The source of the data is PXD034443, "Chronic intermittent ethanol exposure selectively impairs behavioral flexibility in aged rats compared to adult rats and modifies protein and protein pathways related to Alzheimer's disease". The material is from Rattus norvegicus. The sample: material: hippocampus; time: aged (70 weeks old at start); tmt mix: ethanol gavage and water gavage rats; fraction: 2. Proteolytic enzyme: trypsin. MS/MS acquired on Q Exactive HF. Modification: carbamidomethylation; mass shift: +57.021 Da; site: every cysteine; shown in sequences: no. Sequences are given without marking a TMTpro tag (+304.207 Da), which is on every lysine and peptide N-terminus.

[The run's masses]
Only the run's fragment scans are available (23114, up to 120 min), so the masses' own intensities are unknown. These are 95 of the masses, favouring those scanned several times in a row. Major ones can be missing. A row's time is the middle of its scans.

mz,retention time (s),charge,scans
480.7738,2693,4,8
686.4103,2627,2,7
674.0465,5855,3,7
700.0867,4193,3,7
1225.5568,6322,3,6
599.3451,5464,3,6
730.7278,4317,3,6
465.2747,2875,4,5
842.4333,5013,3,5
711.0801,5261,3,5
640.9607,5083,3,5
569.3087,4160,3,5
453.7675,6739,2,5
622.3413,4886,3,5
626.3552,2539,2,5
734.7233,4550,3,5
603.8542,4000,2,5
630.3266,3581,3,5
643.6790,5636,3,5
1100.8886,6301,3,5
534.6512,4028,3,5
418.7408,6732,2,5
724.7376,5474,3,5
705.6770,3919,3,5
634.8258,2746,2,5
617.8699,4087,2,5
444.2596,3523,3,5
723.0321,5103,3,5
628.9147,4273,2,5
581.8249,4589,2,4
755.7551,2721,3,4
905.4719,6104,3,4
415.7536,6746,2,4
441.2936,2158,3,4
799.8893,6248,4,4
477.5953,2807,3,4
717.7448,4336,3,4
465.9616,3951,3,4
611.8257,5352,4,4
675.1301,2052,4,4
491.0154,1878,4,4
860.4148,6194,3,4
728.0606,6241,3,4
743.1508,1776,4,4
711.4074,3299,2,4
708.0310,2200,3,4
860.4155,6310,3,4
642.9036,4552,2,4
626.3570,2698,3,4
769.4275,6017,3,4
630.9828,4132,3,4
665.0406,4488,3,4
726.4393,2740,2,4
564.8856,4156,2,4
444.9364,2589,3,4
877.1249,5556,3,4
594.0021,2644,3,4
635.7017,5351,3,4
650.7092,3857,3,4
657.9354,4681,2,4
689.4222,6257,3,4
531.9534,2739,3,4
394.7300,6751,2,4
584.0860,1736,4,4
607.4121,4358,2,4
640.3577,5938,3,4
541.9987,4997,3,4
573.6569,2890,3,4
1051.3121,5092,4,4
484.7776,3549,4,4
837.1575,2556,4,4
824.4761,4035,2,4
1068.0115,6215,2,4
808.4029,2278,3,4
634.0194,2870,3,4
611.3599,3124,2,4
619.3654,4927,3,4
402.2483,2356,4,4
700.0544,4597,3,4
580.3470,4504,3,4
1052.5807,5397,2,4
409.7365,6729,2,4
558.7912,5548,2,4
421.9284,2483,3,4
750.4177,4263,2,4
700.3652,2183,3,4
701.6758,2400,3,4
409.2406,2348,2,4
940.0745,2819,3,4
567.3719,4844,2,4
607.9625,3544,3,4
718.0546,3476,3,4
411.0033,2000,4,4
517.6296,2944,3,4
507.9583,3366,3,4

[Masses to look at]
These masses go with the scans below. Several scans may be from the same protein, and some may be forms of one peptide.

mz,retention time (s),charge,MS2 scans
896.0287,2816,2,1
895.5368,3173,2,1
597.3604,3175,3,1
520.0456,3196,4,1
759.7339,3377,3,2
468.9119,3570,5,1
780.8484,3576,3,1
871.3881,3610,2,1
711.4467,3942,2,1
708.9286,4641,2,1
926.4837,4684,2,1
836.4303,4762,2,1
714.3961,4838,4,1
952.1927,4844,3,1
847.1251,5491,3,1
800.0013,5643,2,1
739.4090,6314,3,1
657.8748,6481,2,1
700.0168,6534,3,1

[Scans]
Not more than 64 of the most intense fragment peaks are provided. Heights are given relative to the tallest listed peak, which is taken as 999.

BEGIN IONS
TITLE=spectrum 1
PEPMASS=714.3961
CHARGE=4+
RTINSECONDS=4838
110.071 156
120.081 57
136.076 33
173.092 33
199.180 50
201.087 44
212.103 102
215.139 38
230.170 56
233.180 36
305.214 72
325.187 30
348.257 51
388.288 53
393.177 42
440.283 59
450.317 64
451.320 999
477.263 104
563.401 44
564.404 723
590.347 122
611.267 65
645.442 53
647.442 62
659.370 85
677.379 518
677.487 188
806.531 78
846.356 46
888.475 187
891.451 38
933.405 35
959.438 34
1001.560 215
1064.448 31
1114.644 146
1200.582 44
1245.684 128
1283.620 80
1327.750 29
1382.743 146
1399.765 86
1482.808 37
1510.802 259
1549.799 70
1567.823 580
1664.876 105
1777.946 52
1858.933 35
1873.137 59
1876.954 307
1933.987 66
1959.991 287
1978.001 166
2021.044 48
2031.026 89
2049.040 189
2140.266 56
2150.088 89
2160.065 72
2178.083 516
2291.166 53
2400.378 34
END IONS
Best candidate: GN(deam)LSPNLLMHQGPPDTAELIK
P(correct): 0.98
Alternative assignments: -
Protein: Alpha-ketoglutarate dehydrogenase subunit 4 (Kgd4, A0A8I6AK02)
Ion assignments: 451.32 = y1 | 564.40 = y2 | 677.49 = y3 | 806.53 = y4 | 477.26 = b2 | 590.35 = b3 | 677.38 = b4 | 888.48 = b6 | 1001.56 = b7 | 1114.64 = b8 | 1245.68 = b9 | 1382.74 = b10 | 1510.80 = b11 | 1567.82 = b12 | 1664.88 = b13 | 1876.95 = b15 | 1978.00 = b16 | 2049.04 = b17 | 2178.08 = b18 | 2291.17 = b19 | 1327.75 = y10-NH3 | 659.37 = b4-H2O | 1549.80 = b12-H2O | 1858.93 = b15-H2O | 1959.99 = b16-H2O | 2031.03 = b17-H2O | 2160.07 = b18-H2O | 1482.81 = a11 | 2021.04 = a17 | 2150.09 = a18 | 173.09 = int. TA | 201.09 = int. AE | 212.10 = int. PN | 325.19 = int. PNL | 611.27 = int. PPDTAE | 110.07 = immonium H | 305.21 = intact tag

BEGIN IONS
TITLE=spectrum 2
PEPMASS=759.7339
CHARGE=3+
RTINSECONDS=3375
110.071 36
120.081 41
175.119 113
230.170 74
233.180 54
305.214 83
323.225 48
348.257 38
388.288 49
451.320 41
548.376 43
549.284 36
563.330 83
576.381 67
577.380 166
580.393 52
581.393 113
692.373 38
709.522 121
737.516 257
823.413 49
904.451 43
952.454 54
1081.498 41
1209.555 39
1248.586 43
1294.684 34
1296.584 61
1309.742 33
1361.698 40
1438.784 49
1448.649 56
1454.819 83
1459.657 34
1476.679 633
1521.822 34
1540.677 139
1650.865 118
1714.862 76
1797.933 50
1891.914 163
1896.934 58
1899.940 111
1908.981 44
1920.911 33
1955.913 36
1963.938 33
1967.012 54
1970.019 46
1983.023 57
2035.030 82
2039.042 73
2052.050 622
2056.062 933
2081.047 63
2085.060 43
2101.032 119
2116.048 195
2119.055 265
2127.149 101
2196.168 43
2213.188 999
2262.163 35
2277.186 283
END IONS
Best candidate: KPM(ox)SQEEMEFIQR
P(correct): 0.90
Alternative assignments: -
Protein: Alpha-ketoglutarate dehydrogenase subunit 4 (Kgd4, A0A8I6AK02)
Ion assignments: 175.12 = y1 | 563.33 = y4 | 692.37 = y5 | 823.41 = y6 | 952.45 = y7 | 1081.50 = y8 | 1209.56 = y9 | 1296.58 = y10 | 1540.68 = y12 | 737.52 = b1 | 1714.86 = b9 | 1476.68 = y12-CH4SO | 1521.82 = b8-CH4SO | 1650.87 = b9-CH4SO | 1797.93 = b10-CH4SO | 2085.06 = b12-H2O | 709.52 = a1 | 2277.19 = parent | 120.08 = immonium F | 305.21 = intact tag

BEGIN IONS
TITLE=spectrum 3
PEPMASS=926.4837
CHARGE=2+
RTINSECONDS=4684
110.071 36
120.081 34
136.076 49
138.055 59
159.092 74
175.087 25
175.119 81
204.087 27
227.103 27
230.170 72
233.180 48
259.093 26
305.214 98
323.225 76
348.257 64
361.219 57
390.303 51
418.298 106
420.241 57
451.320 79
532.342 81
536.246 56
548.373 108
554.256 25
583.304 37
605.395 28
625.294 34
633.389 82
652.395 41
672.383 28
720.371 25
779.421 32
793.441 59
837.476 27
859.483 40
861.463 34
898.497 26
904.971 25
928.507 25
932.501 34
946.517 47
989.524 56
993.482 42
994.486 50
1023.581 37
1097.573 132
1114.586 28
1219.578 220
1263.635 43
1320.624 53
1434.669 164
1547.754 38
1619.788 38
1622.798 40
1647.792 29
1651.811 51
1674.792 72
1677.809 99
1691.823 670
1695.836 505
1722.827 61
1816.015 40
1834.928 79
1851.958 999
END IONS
Best candidate: LNTPESWMVESVR
P(correct): 0.99
Alternative assignments: -
Protein: UDP-glucose:glycoprotein glucosyltransferase 1 (Uggt1, Q9JLA3)
Ion assignments: 175.12 = y1 | 361.22 = y3 | 720.37 = y6 | 993.48 = y8 | 1219.58 = y10 | 1320.62 = y11 | 1434.67 = y12 | 418.30 = b1 | 532.34 = b2 | 633.39 = b3 | 859.48 = b5 | 946.52 = b6 | 1263.64 = b8 | 928.51 = b6-H2O | 1114.59 = b7-H2O | 390.30 = a1 | 605.40 = a3 | 1851.96 = parent | 159.09 = immonium W | 305.21 = intact tag | 994.49 = y8 isotope

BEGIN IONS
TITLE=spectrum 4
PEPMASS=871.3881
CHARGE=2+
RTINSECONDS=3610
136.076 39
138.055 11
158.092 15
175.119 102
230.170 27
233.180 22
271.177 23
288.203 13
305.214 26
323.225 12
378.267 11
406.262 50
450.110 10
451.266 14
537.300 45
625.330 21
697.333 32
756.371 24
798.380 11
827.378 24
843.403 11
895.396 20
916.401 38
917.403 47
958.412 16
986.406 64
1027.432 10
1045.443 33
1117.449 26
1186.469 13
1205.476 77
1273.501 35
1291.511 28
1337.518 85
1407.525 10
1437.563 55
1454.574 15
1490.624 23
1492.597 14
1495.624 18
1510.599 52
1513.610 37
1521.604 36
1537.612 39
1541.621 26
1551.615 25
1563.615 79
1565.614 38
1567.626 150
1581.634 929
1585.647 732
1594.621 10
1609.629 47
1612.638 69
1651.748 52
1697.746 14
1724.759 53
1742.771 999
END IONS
Best candidate: TMCECMSSYLR
P(correct): 0.99
Alternative assignments: -
Protein: Cullin-3 (Cul3, B5DF89)
Ion assignments: 175.12 = y1 | 288.20 = y2 | 451.27 = y3 | 625.33 = y5 | 756.37 = y6 | 916.40 = y7 | 1045.44 = y8 | 1205.48 = y9 | 406.26 = b1 | 537.30 = b2 | 697.33 = b3 | 986.41 = b5 | 1117.45 = b6 | 1291.51 = b8 | 1454.57 = b9 | 158.09 = y1-NH3 | 271.18 = y2-NH3 | 1027.43 = y8-H2O | 1186.47 = b7-H2O | 1273.50 = b8-H2O | 378.27 = a1 | 958.41 = a5 | 136.08 = immonium Y | 305.21 = intact tag

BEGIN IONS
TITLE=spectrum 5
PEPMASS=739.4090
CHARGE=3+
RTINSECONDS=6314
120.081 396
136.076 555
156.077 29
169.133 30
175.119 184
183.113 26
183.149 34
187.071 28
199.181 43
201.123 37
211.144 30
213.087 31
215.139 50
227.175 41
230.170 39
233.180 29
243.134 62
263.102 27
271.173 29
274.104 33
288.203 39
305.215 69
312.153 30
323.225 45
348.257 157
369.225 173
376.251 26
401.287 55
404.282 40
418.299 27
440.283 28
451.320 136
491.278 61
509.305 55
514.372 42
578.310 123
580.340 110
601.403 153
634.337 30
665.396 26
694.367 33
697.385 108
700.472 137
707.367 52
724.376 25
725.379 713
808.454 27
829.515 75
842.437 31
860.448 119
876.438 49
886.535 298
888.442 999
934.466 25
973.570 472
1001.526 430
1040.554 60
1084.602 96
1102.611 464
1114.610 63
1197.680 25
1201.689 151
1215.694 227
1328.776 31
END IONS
Best candidate: ADSFYIIESGEVSILIR
P(correct): 0.99
Alternative assignments: -
Protein: cAMP-dependent protein kinase type II-alpha regulatory subunit (Prkar2a, P12368)
Ion assignments: 175.12 = y1 | 288.20 = y2 | 401.29 = y3 | 514.37 = y4 | 601.40 = y5 | 700.47 = y6 | 829.52 = y7 | 886.54 = y8 | 973.57 = y9 | 1102.61 = y10 | 1215.69 = y11 | 1328.78 = y12 | 376.25 = b1 | 491.28 = b2 | 578.31 = b3 | 725.38 = b4 | 888.44 = b5 | 1001.53 = b6 | 1114.61 = b7 | 271.17 = y2-NH3 | 1084.60 = y10-H2O | 1197.68 = y11-H2O | 707.37 = b4-H2O | 348.26 = a1 | 697.39 = a4 | 860.45 = a5 | 183.11 = int. SI-H2O | 187.07 = int. GE | 199.18 = int. II-CO | 201.12 = int. SI | 215.14 = int. IE-CO | 227.18 = int. II | 243.13 = int. IE | 274.10 = int. ESG | 120.08 = immonium F | 136.08 = immonium Y | 305.22 = intact tag

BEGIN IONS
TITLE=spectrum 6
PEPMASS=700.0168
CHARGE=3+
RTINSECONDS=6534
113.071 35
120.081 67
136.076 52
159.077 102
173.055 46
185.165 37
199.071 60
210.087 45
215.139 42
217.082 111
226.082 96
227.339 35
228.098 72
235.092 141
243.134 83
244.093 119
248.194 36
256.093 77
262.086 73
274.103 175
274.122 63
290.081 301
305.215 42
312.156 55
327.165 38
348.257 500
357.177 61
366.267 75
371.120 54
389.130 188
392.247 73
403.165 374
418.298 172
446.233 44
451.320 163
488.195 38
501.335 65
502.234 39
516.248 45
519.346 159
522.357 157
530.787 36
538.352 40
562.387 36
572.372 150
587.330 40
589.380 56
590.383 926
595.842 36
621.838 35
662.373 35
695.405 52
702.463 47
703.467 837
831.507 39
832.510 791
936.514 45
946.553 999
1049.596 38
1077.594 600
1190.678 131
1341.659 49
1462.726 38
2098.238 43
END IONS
Best candidate: ITALENMLCELVDGTD
P(correct): 0.99
Alternative assignments: -
Protein: Coronin-6 (Coro6, Q920J3)
Ion assignments: 235.09 = y2 | 418.30 = b1 | 519.35 = b2 | 590.38 = b3 | 703.47 = b4 | 832.51 = b5 | 946.55 = b6 | 1077.59 = b7 | 1190.68 = b8 | 217.08 = y2-H2O | 274.10 = y3-H2O | 389.13 = y4-H2O | 488.20 = y5-H2O | 501.34 = b2-H2O | 572.37 = b3-H2O | 1462.73 = b10-NH3 | 562.39 = a3 | 1049.60 = a7 | 159.08 = int. GT | 173.06 = int. DG | 215.14 = int. LE-CO | 226.08 = int. EN-H2O | 243.13 = int. LE | 244.09 = int. EN | 262.09 = int. CE-CO | 274.12 = int. LC | 290.08 = int. CE | 357.18 = int. LEN | 403.17 = int. LCE | 502.23 = int. CELV | 516.25 = int. LCEL | 305.22 = intact tag

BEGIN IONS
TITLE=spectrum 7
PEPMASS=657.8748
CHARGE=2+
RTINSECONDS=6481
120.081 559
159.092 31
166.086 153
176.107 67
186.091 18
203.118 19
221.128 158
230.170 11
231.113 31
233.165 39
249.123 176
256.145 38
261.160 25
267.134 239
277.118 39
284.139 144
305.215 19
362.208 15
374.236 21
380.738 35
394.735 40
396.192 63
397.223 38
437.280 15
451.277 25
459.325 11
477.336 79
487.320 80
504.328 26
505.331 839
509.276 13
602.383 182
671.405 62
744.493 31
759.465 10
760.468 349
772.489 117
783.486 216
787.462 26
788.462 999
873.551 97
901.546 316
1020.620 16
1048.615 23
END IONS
Best candidate: SLPWLFTF
P(correct): 0.99
Alternative assignments: -
Protein: Erythrocyte membrane protein band 4.1-like 2 (Epb41l2, A0A0G2K162)
Ion assignments: 166.09 = y1 | 267.13 = y2 | 505.33 = b2 | 602.38 = b3 | 788.46 = b4 | 901.55 = b5 | 1048.62 = b6 | 249.12 = y2-H2O | 396.19 = y3-H2O | 509.28 = y4-H2O | 487.32 = b2-H2O | 477.34 = a2 | 760.47 = a4 | 873.55 = a5 | 1020.62 = a6 | 233.17 = int. LF-CO | 256.15 = int. PW-CO | 261.16 = int. LF | 284.14 = int. PW | 362.21 = int. LFT | 397.22 = int. LPW | 120.08 = immonium F | 159.09 = immonium W | 305.22 = intact tag

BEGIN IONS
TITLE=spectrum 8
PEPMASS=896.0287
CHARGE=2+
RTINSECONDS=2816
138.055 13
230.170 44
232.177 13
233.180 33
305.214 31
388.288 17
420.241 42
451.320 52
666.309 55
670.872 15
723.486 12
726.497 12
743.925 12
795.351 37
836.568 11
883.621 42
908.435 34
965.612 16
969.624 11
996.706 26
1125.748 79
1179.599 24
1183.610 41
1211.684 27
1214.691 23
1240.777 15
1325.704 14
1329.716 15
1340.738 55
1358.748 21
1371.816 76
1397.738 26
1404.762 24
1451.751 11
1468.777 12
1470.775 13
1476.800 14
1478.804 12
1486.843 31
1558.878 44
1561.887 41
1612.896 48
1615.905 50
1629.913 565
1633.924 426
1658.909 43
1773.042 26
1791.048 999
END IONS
Best candidate: DMDELKK
P(correct): 0.99
Alternative assignments: -
Protein: Sodium/potassium-transporting ATPase subunit alpha-1 (Atp1a1, P06685)
Ion assignments: 451.32 = y1 | 883.62 = y2 | 996.71 = y3 | 1125.75 = y4 | 1240.78 = y5 | 1371.82 = y6 | 420.24 = b1 | 666.31 = b3 | 795.35 = b4 | 908.44 = b5 | 1340.74 = b6 | 670.87 = b6 2+ | 1791.05 = parent | 305.21 = intact tag

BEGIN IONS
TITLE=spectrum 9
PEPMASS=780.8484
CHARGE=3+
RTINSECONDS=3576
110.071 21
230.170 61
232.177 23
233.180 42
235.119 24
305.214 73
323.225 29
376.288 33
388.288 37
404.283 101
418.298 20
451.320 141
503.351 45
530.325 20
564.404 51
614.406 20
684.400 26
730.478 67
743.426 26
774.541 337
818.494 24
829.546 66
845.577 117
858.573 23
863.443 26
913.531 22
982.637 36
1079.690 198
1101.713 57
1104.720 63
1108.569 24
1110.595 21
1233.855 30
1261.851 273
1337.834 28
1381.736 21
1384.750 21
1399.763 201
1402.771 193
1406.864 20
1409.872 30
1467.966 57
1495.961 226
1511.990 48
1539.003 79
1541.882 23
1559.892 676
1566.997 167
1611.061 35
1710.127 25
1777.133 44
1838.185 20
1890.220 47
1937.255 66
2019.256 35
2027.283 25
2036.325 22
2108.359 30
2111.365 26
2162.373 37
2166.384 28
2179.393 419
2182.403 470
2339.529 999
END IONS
Best candidate: VVQVVKPHAPLIK
P(correct): 0.99
Alternative assignments: -
Protein: Alpha-ketoglutarate dehydrogenase subunit 4 (Kgd4, A0A8I6AK02)
Ion assignments: 451.32 = y1 | 564.40 = y2 | 774.54 = y4 | 845.58 = y5 | 982.64 = y6 | 1079.69 = y7 | 1511.99 = y8 | 1611.06 = y9 | 1710.13 = y10 | 1838.19 = y11 | 1937.26 = y12 | 404.28 = b1 | 503.35 = b2 | 730.48 = b4 | 829.55 = b5 | 1261.85 = b6 | 1495.96 = b8 | 1567.00 = b9 | 1777.13 = b11 | 1890.22 = b12 | 376.29 = a1 | 1233.86 = a6 | 1467.97 = a8 | 1539.00 = a9 | 110.07 = immonium H | 305.21 = intact tag

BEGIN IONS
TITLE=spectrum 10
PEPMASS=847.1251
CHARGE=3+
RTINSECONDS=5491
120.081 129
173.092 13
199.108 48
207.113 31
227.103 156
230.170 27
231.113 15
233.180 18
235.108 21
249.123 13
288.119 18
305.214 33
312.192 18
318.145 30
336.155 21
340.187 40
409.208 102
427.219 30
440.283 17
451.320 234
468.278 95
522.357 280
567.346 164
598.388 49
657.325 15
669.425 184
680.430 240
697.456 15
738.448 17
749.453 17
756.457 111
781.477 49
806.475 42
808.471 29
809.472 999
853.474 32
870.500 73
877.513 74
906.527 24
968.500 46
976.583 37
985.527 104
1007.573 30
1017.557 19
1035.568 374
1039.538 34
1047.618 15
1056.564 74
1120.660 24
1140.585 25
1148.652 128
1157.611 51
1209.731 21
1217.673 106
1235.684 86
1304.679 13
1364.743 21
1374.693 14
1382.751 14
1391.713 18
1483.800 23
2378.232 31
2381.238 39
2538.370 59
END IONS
Best candidate: YVLEPEISFTADNSFAK
P(correct): 0.99
Alternative assignments: -
Protein: UDP-glucose:glycoprotein glucosyltransferase 1 (Uggt1, Q9JLA3)
Ion assignments: 451.32 = y1 | 522.36 = y2 | 669.43 = y3 | 756.46 = y4 | 870.50 = y5 | 985.53 = y6 | 1056.56 = y7 | 1157.61 = y8 | 1304.68 = y9 | 1391.71 = y10 | 468.28 = b1 | 567.35 = b2 | 680.43 = b3 | 809.47 = b4 | 906.53 = b5 | 1035.57 = b6 | 1148.65 = b7 | 1235.68 = b8 | 1382.75 = b9 | 1483.80 = b10 | 738.45 = y4-H2O | 853.47 = y5-NH3 | 968.50 = y6-NH3 | 1039.54 = y7-NH3 | 1140.59 = y8-NH3 | 1374.69 = y10-NH3 | 1017.56 = b6-H2O | 1217.67 = b8-H2O | 1364.74 = b9-H2O | 440.28 = a1 | 781.48 = a4 | 1007.57 = a6 | 1120.66 = a7 | 173.09 = int. TA | 199.11 = int. EP-CO | 207.11 = int. SF-CO | 227.10 = int. EP | 231.11 = int. FT-H2O | 235.11 = int. SF | 249.12 = int. FT | 288.12 = int. TAD | 318.15 = int. SFT-H2O | 336.16 = int. SFT | 340.19 = int. LEP | 427.22 = int. PEIS | 120.08 = immonium F | 305.21 = intact tag

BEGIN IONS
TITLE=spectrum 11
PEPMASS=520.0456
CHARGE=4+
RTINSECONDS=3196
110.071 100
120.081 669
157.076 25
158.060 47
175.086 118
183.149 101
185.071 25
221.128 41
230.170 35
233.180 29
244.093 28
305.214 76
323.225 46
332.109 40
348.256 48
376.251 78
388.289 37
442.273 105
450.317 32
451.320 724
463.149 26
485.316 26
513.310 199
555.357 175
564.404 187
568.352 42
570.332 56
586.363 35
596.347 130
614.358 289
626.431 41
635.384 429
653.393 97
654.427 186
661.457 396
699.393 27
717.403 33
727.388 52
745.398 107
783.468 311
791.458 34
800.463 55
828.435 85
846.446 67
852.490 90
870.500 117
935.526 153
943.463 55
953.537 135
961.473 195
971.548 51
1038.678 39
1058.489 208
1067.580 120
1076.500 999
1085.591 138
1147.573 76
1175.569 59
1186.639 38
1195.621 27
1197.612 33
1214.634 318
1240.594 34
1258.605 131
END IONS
Best candidate: HLVESTNEMAPLK
P(correct): 0.99
Alternative assignments: -
Protein: UDP-glucose:glycoprotein glucosyltransferase 1 (Uggt1, Q9JLA3)
Ion assignments: 451.32 = y1 | 564.40 = y2 | 661.46 = y3 | 442.27 = b1 | 555.36 = b2 | 654.43 = b3 | 783.47 = b4 | 870.50 = b5 | 971.55 = b6 | 1085.59 = b7 | 1214.63 = b8 | 852.49 = b5-H2O | 953.54 = b6-H2O | 1067.58 = b7-H2O | 1197.61 = b8-NH3 | 626.43 = a3 | 1186.64 = a8 | 110.07 = immonium H | 305.21 = intact tag

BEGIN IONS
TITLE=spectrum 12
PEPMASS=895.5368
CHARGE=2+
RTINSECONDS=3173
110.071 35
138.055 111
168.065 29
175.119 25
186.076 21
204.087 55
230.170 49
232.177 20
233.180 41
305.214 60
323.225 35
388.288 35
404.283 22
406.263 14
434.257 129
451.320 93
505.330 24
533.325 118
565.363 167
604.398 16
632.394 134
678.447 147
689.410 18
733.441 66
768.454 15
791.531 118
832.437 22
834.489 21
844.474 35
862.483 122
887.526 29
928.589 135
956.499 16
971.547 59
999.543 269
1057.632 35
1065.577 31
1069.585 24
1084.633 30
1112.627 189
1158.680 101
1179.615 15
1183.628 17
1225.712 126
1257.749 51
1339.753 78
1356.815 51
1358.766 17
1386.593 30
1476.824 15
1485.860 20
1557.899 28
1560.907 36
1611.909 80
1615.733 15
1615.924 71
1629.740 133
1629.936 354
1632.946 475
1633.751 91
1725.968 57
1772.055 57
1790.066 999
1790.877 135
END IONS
Best candidate: EVVTEHLINK
P(correct): 0.99
Alternative assignments: -
Protein: Cullin-3 (Cul3, B5DF89)
Ion assignments: 451.32 = y1 | 565.36 = y2 | 678.45 = y3 | 791.53 = y4 | 928.59 = y5 | 1057.63 = y6 | 1158.68 = y7 | 1257.75 = y8 | 1356.82 = y9 | 434.26 = b1 | 533.33 = b2 | 632.39 = b3 | 733.44 = b4 | 862.48 = b5 | 999.54 = b6 | 1112.63 = b7 | 1225.71 = b8 | 1339.75 = b9 | 844.47 = b5-H2O | 406.26 = a1 | 505.33 = a2 | 604.40 = a3 | 834.49 = a5 | 971.55 = a6 | 1084.63 = a7 | 1790.07 = parent | 110.07 = immonium H | 305.21 = intact tag

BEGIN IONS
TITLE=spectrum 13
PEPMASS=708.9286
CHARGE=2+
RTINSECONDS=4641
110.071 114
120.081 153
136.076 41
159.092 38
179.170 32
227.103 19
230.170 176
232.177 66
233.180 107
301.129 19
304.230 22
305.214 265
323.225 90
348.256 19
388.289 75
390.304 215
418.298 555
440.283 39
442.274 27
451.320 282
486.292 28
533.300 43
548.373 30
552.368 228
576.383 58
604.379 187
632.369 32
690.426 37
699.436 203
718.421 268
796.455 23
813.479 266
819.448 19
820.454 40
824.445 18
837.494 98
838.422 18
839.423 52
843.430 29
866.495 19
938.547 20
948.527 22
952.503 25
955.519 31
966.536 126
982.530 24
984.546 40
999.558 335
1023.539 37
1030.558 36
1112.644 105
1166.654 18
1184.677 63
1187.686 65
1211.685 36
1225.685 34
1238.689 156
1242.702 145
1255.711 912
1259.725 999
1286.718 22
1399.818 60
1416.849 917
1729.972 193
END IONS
Best candidate: unidentified

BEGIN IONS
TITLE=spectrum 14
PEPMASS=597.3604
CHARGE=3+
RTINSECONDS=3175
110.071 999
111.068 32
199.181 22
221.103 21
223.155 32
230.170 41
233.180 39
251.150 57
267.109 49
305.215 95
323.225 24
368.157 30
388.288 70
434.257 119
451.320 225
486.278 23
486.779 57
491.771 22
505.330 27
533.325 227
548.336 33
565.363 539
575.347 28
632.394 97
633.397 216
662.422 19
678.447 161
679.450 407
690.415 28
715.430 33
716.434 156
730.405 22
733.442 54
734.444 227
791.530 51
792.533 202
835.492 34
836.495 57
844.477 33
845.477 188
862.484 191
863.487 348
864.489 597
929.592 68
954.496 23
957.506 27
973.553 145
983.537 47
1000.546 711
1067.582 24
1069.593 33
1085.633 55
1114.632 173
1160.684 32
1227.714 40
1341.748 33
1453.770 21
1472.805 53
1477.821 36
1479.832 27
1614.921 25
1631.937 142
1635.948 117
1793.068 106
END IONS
Same neutral mass as scan 12, at another charge and at about the same time. The peaks in common include that scan's b2, b3, b4, b5, y1, y2, y3 and y4.
Best candidate: EVVTEHLINK
P(correct): 0.99
Alternative assignments: -
Protein: Cullin-3 (Cul3, B5DF89)
Ion assignments: 451.32 = y1 | 565.36 = y2 | 678.45 = y3 | 791.53 = y4 | 434.26 = b1 | 533.33 = b2 | 632.39 = b3 | 733.44 = b4 | 862.48 = b5 | 548.34 = y2-NH3 | 715.43 = b4-H2O | 844.48 = b5-H2O | 505.33 = a2 | 368.16 = int. TEH | 110.07 = immonium H | 305.22 = intact tag

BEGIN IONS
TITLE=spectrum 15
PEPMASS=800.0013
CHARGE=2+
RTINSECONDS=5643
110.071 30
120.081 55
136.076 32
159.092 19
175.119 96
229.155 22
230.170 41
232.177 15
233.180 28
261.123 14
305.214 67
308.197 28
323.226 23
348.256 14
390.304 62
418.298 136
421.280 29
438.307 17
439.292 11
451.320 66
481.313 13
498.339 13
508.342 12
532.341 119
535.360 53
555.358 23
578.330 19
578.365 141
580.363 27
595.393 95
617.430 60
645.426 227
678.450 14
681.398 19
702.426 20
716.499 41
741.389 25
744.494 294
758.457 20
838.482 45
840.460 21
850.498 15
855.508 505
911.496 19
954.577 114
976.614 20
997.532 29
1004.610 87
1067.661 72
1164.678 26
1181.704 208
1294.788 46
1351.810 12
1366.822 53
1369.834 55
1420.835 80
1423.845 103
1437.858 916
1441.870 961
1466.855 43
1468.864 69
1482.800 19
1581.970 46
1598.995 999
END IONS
Best candidate: LNLVPYPPLLR
P(correct): 0.99
Alternative assignments: -
Protein: SplA/ryanodine receptor domain and SOCS box containing 3 (Mrps34, D4ABM5)
Ion assignments: 175.12 = y1 | 498.34 = y4 | 595.39 = y5 | 758.46 = y6 | 855.51 = y7 | 954.58 = y8 | 1067.66 = y9 | 1181.70 = y10 | 418.30 = b1 | 532.34 = b2 | 645.43 = b3 | 744.49 = b4 | 1004.61 = b6 | 481.31 = y4-NH3 | 578.37 = y5-NH3 | 838.48 = y7-NH3 | 1164.68 = y10-NH3 | 390.30 = a1 | 617.43 = a3 | 716.50 = a4 | 976.61 = a6 | 1599.00 = parent | 308.20 = int. PPL | 421.28 = int. PPLL | 681.40 = int. PYPPLL | 136.08 = immonium Y | 305.21 = intact tag

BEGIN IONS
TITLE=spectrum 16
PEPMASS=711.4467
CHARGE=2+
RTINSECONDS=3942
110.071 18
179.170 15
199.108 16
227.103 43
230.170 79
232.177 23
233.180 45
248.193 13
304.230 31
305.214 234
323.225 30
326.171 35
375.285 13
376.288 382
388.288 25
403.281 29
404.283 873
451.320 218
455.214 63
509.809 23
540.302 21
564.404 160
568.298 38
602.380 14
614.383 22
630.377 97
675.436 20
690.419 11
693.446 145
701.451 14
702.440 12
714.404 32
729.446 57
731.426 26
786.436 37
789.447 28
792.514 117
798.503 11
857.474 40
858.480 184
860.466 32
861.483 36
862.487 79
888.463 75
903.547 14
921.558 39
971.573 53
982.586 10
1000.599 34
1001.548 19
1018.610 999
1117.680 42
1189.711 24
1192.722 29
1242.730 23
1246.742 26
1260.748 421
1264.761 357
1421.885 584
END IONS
Best candidate: VPEVELK
P(correct): 0.99
Alternative assignments: -
Protein: Adenosylhomocysteinase-like 2 (Ahcyl2, A0A8I6ABA9)
Ion assignments: 451.32 = y1 | 564.40 = y2 | 693.45 = y3 | 792.51 = y4 | 921.56 = y5 | 1018.61 = y6 | 509.81 = y6 2+ | 404.28 = b1 | 630.38 = b3 | 729.45 = b4 | 858.48 = b5 | 971.57 = b6 | 675.44 = y3-H2O | 903.55 = y5-H2O | 1000.60 = y6-H2O | 376.29 = a1 | 602.38 = a3 | 701.45 = a4 | 702.44 = parent-H2O 2+ | 1421.89 = parent | 199.11 = int. PE-CO | 227.10 = int. PE | 326.17 = int. PEV | 455.21 = int. PEVE | 568.30 = int. PEVEL | 305.21 = intact tag

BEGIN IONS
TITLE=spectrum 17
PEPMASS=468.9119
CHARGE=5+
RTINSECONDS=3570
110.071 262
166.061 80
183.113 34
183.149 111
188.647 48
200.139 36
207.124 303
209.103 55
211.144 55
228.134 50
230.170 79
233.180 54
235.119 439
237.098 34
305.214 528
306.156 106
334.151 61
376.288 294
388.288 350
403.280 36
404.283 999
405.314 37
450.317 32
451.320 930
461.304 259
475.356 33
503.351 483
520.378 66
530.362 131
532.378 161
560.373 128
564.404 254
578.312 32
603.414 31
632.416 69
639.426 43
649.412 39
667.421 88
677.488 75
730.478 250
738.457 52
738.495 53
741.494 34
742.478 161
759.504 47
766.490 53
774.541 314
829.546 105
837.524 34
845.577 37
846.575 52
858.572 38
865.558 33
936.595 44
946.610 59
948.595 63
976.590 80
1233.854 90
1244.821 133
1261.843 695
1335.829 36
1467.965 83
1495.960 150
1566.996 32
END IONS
Same neutral mass as scan 9, in a different charge state and at about the same time. The peaks in common include that scan's b5, b6, b8, b9, y1, y2, y4 and y5.
Best candidate: VVQVVKPHAPLIK
P(correct): 0.99
Alternative assignments: -
Protein: Alpha-ketoglutarate dehydrogenase subunit 4 (Kgd4, A0A8I6AK02)
Ion assignments: 451.32 = y1 | 564.40 = y2 | 677.49 = y3 | 774.54 = y4 | 845.58 = y5 | 404.28 = b1 | 503.35 = b2 | 730.48 = b4 | 829.55 = b5 | 1261.84 = b6 | 1495.96 = b8 | 1567.00 = b9 | 1244.82 = b6-NH3 | 376.29 = a1 | 475.36 = a2 | 603.41 = a3 | 1233.85 = a6 | 1467.97 = a8 | 183.15 = int. PL-CO | 200.14 = int. VQ-CO | 207.12 = int. PH-CO | 209.10 = int. HA | 211.14 = int. PL | 228.13 = int. VQ | 235.12 = int. PH | 306.16 = int. PHA | 530.36 = int. KP | 532.38 = int. VK | 667.42 = int. KPH | 738.46 = int. KPHA | 759.50 = int. QVVK | 766.49 = int. VKPH | 110.07 = immonium H | 305.21 = intact tag

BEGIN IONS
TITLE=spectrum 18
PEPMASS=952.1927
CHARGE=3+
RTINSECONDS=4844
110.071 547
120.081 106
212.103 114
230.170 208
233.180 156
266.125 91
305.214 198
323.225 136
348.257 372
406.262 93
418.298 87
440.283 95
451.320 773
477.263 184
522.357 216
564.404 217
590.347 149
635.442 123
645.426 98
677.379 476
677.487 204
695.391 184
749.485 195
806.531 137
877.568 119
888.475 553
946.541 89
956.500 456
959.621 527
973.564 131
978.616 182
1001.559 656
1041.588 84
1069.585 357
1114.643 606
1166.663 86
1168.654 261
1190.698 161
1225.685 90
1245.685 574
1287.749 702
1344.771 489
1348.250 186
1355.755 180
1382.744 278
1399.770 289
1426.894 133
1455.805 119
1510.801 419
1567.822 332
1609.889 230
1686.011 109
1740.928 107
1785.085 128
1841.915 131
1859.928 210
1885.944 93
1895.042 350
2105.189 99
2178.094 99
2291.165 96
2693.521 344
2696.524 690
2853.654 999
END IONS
Same neutral mass as scan 1, in a different charge state and at about the same time. The peaks in common include scan 1's b11, b12, b18, b19, y1, y2, y3 and y4.
Best candidate: GN(deam)LSPNLLMHQGPPDTAELIK
P(correct): 0.98
Alternative assignments: -
Protein: Alpha-ketoglutarate dehydrogenase subunit 4 (Kgd4, A0A8I6AK02)
Ion assignments: 451.32 = y1 | 564.40 = y2 | 677.49 = y3 | 806.53 = y4 | 877.57 = y5 | 978.62 = y6 | 1190.70 = y8 | 1287.75 = y9 | 1344.77 = y10 | 1609.89 = y12 | 1740.93 = y13 | 477.26 = b2 | 590.35 = b3 | 677.38 = b4 | 888.48 = b6 | 1001.56 = b7 | 1114.64 = b8 | 1245.69 = b9 | 1382.74 = b10 | 1510.80 = b11 | 1567.82 = b12 | 2178.09 = b18 | 2291.17 = b19 | 1455.81 = y11-NH3 | 1859.93 = b15-NH3 | 973.56 = a7 | 212.10 = int. PN | 266.13 = int. HQ | 110.07 = immonium H | 305.21 = intact tag

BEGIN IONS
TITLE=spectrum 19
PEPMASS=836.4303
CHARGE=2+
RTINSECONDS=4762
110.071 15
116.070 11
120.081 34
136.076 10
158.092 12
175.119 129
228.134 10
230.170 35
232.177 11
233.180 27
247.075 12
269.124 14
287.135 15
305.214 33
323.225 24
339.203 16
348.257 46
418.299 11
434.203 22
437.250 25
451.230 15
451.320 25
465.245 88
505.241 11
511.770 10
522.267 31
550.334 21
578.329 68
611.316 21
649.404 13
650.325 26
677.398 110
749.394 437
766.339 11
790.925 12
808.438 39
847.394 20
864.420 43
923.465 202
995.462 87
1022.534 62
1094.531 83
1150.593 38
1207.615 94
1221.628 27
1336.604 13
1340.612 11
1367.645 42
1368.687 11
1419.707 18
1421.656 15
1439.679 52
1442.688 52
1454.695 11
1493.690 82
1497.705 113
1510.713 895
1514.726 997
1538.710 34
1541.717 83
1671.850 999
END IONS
Best candidate: CLVMDVQAFER
P(correct): 0.99
Alternative assignments: -
Protein: cAMP-dependent protein kinase type II-alpha regulatory subunit (Prkar2a, P12368)
Ion assignments: 175.12 = y1 | 451.23 = y3 | 522.27 = y4 | 650.33 = y5 | 749.39 = y6 | 864.42 = y7 | 995.46 = y8 | 1094.53 = y9 | 1207.62 = y10 | 465.25 = b1 | 578.33 = b2 | 677.40 = b3 | 808.44 = b4 | 923.47 = b5 | 1022.53 = b6 | 1150.59 = b7 | 1221.63 = b8 | 1368.69 = b9 | 158.09 = y1-NH3 | 287.14 = y2-NH3 | 434.20 = y3-NH3 | 505.24 = y4-NH3 | 847.39 = y7-NH3 | 437.25 = a1 | 550.33 = a2 | 649.40 = a3 | 1671.85 = parent | 120.08 = immonium F | 305.21 = intact tag

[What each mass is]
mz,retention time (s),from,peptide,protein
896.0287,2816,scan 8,DMDELKK,Atp1a1
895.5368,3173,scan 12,EVVTEHLINK,Cul3
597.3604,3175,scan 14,EVVTEHLINK,Cul3
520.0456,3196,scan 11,HLVESTNEMAPLK,Uggt1
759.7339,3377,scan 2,KPM(ox)SQEEMEFIQR,Kgd4
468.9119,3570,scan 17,VVQVVKPHAPLIK,Kgd4
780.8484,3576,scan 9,VVQVVKPHAPLIK,Kgd4
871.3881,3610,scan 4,TMCECMSSYLR,Cul3
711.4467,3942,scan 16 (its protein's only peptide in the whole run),VPEVELK,Ahcyl2 (rests on one peptide)
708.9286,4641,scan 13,unassigned,-
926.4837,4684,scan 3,LNTPESWMVESVR,Uggt1
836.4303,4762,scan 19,CLVMDVQAFER,Prkar2a
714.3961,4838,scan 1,GN(deam)LSPNLLMHQGPPDTAELIK,Kgd4
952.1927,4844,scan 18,GN(deam)LSPNLLMHQGPPDTAELIK,Kgd4
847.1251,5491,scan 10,YVLEPEISFTADNSFAK,Uggt1
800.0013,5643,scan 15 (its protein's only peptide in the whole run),LNLVPYPPLLR,Mrps34 (rests on one peptide)
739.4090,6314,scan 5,ADSFYIIESGEVSILIR,Prkar2a
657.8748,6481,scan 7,SLPWLFTF,Epb41l2
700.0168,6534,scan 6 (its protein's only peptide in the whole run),ITALENMLCELVDGTD,Coro6 (rests on one peptide)

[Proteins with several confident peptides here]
- Scans 1, 2, 9, 17 and 18: 3 peptides of Alpha-ketoglutarate dehydrogenase subunit 4 (Kgd4, A0A8I6AK02). These scans cover residues 64-76, 110-130 and 139-151 of its 155 residues.
- Scans 3, 10 and 11: 3 peptides of UDP-glucose:glycoprotein glucosyltransferase 1 (Uggt1, Q9JLA3). These scans cover residues 307-319, 1039-1055 and 1074-1086 of its 1551 residues.
- Scans 4, 12 and 14: 2 peptides of Cullin-3 (Cul3, B5DF89). These scans cover residues 79-88 and 312-322 of its 768 residues.
- Scans 5 and 19: 2 peptides of cAMP-dependent protein kinase type II-alpha regulatory subunit (Prkar2a, P12368). These scans cover residues 292-308 and 356-366 of its 401 residues.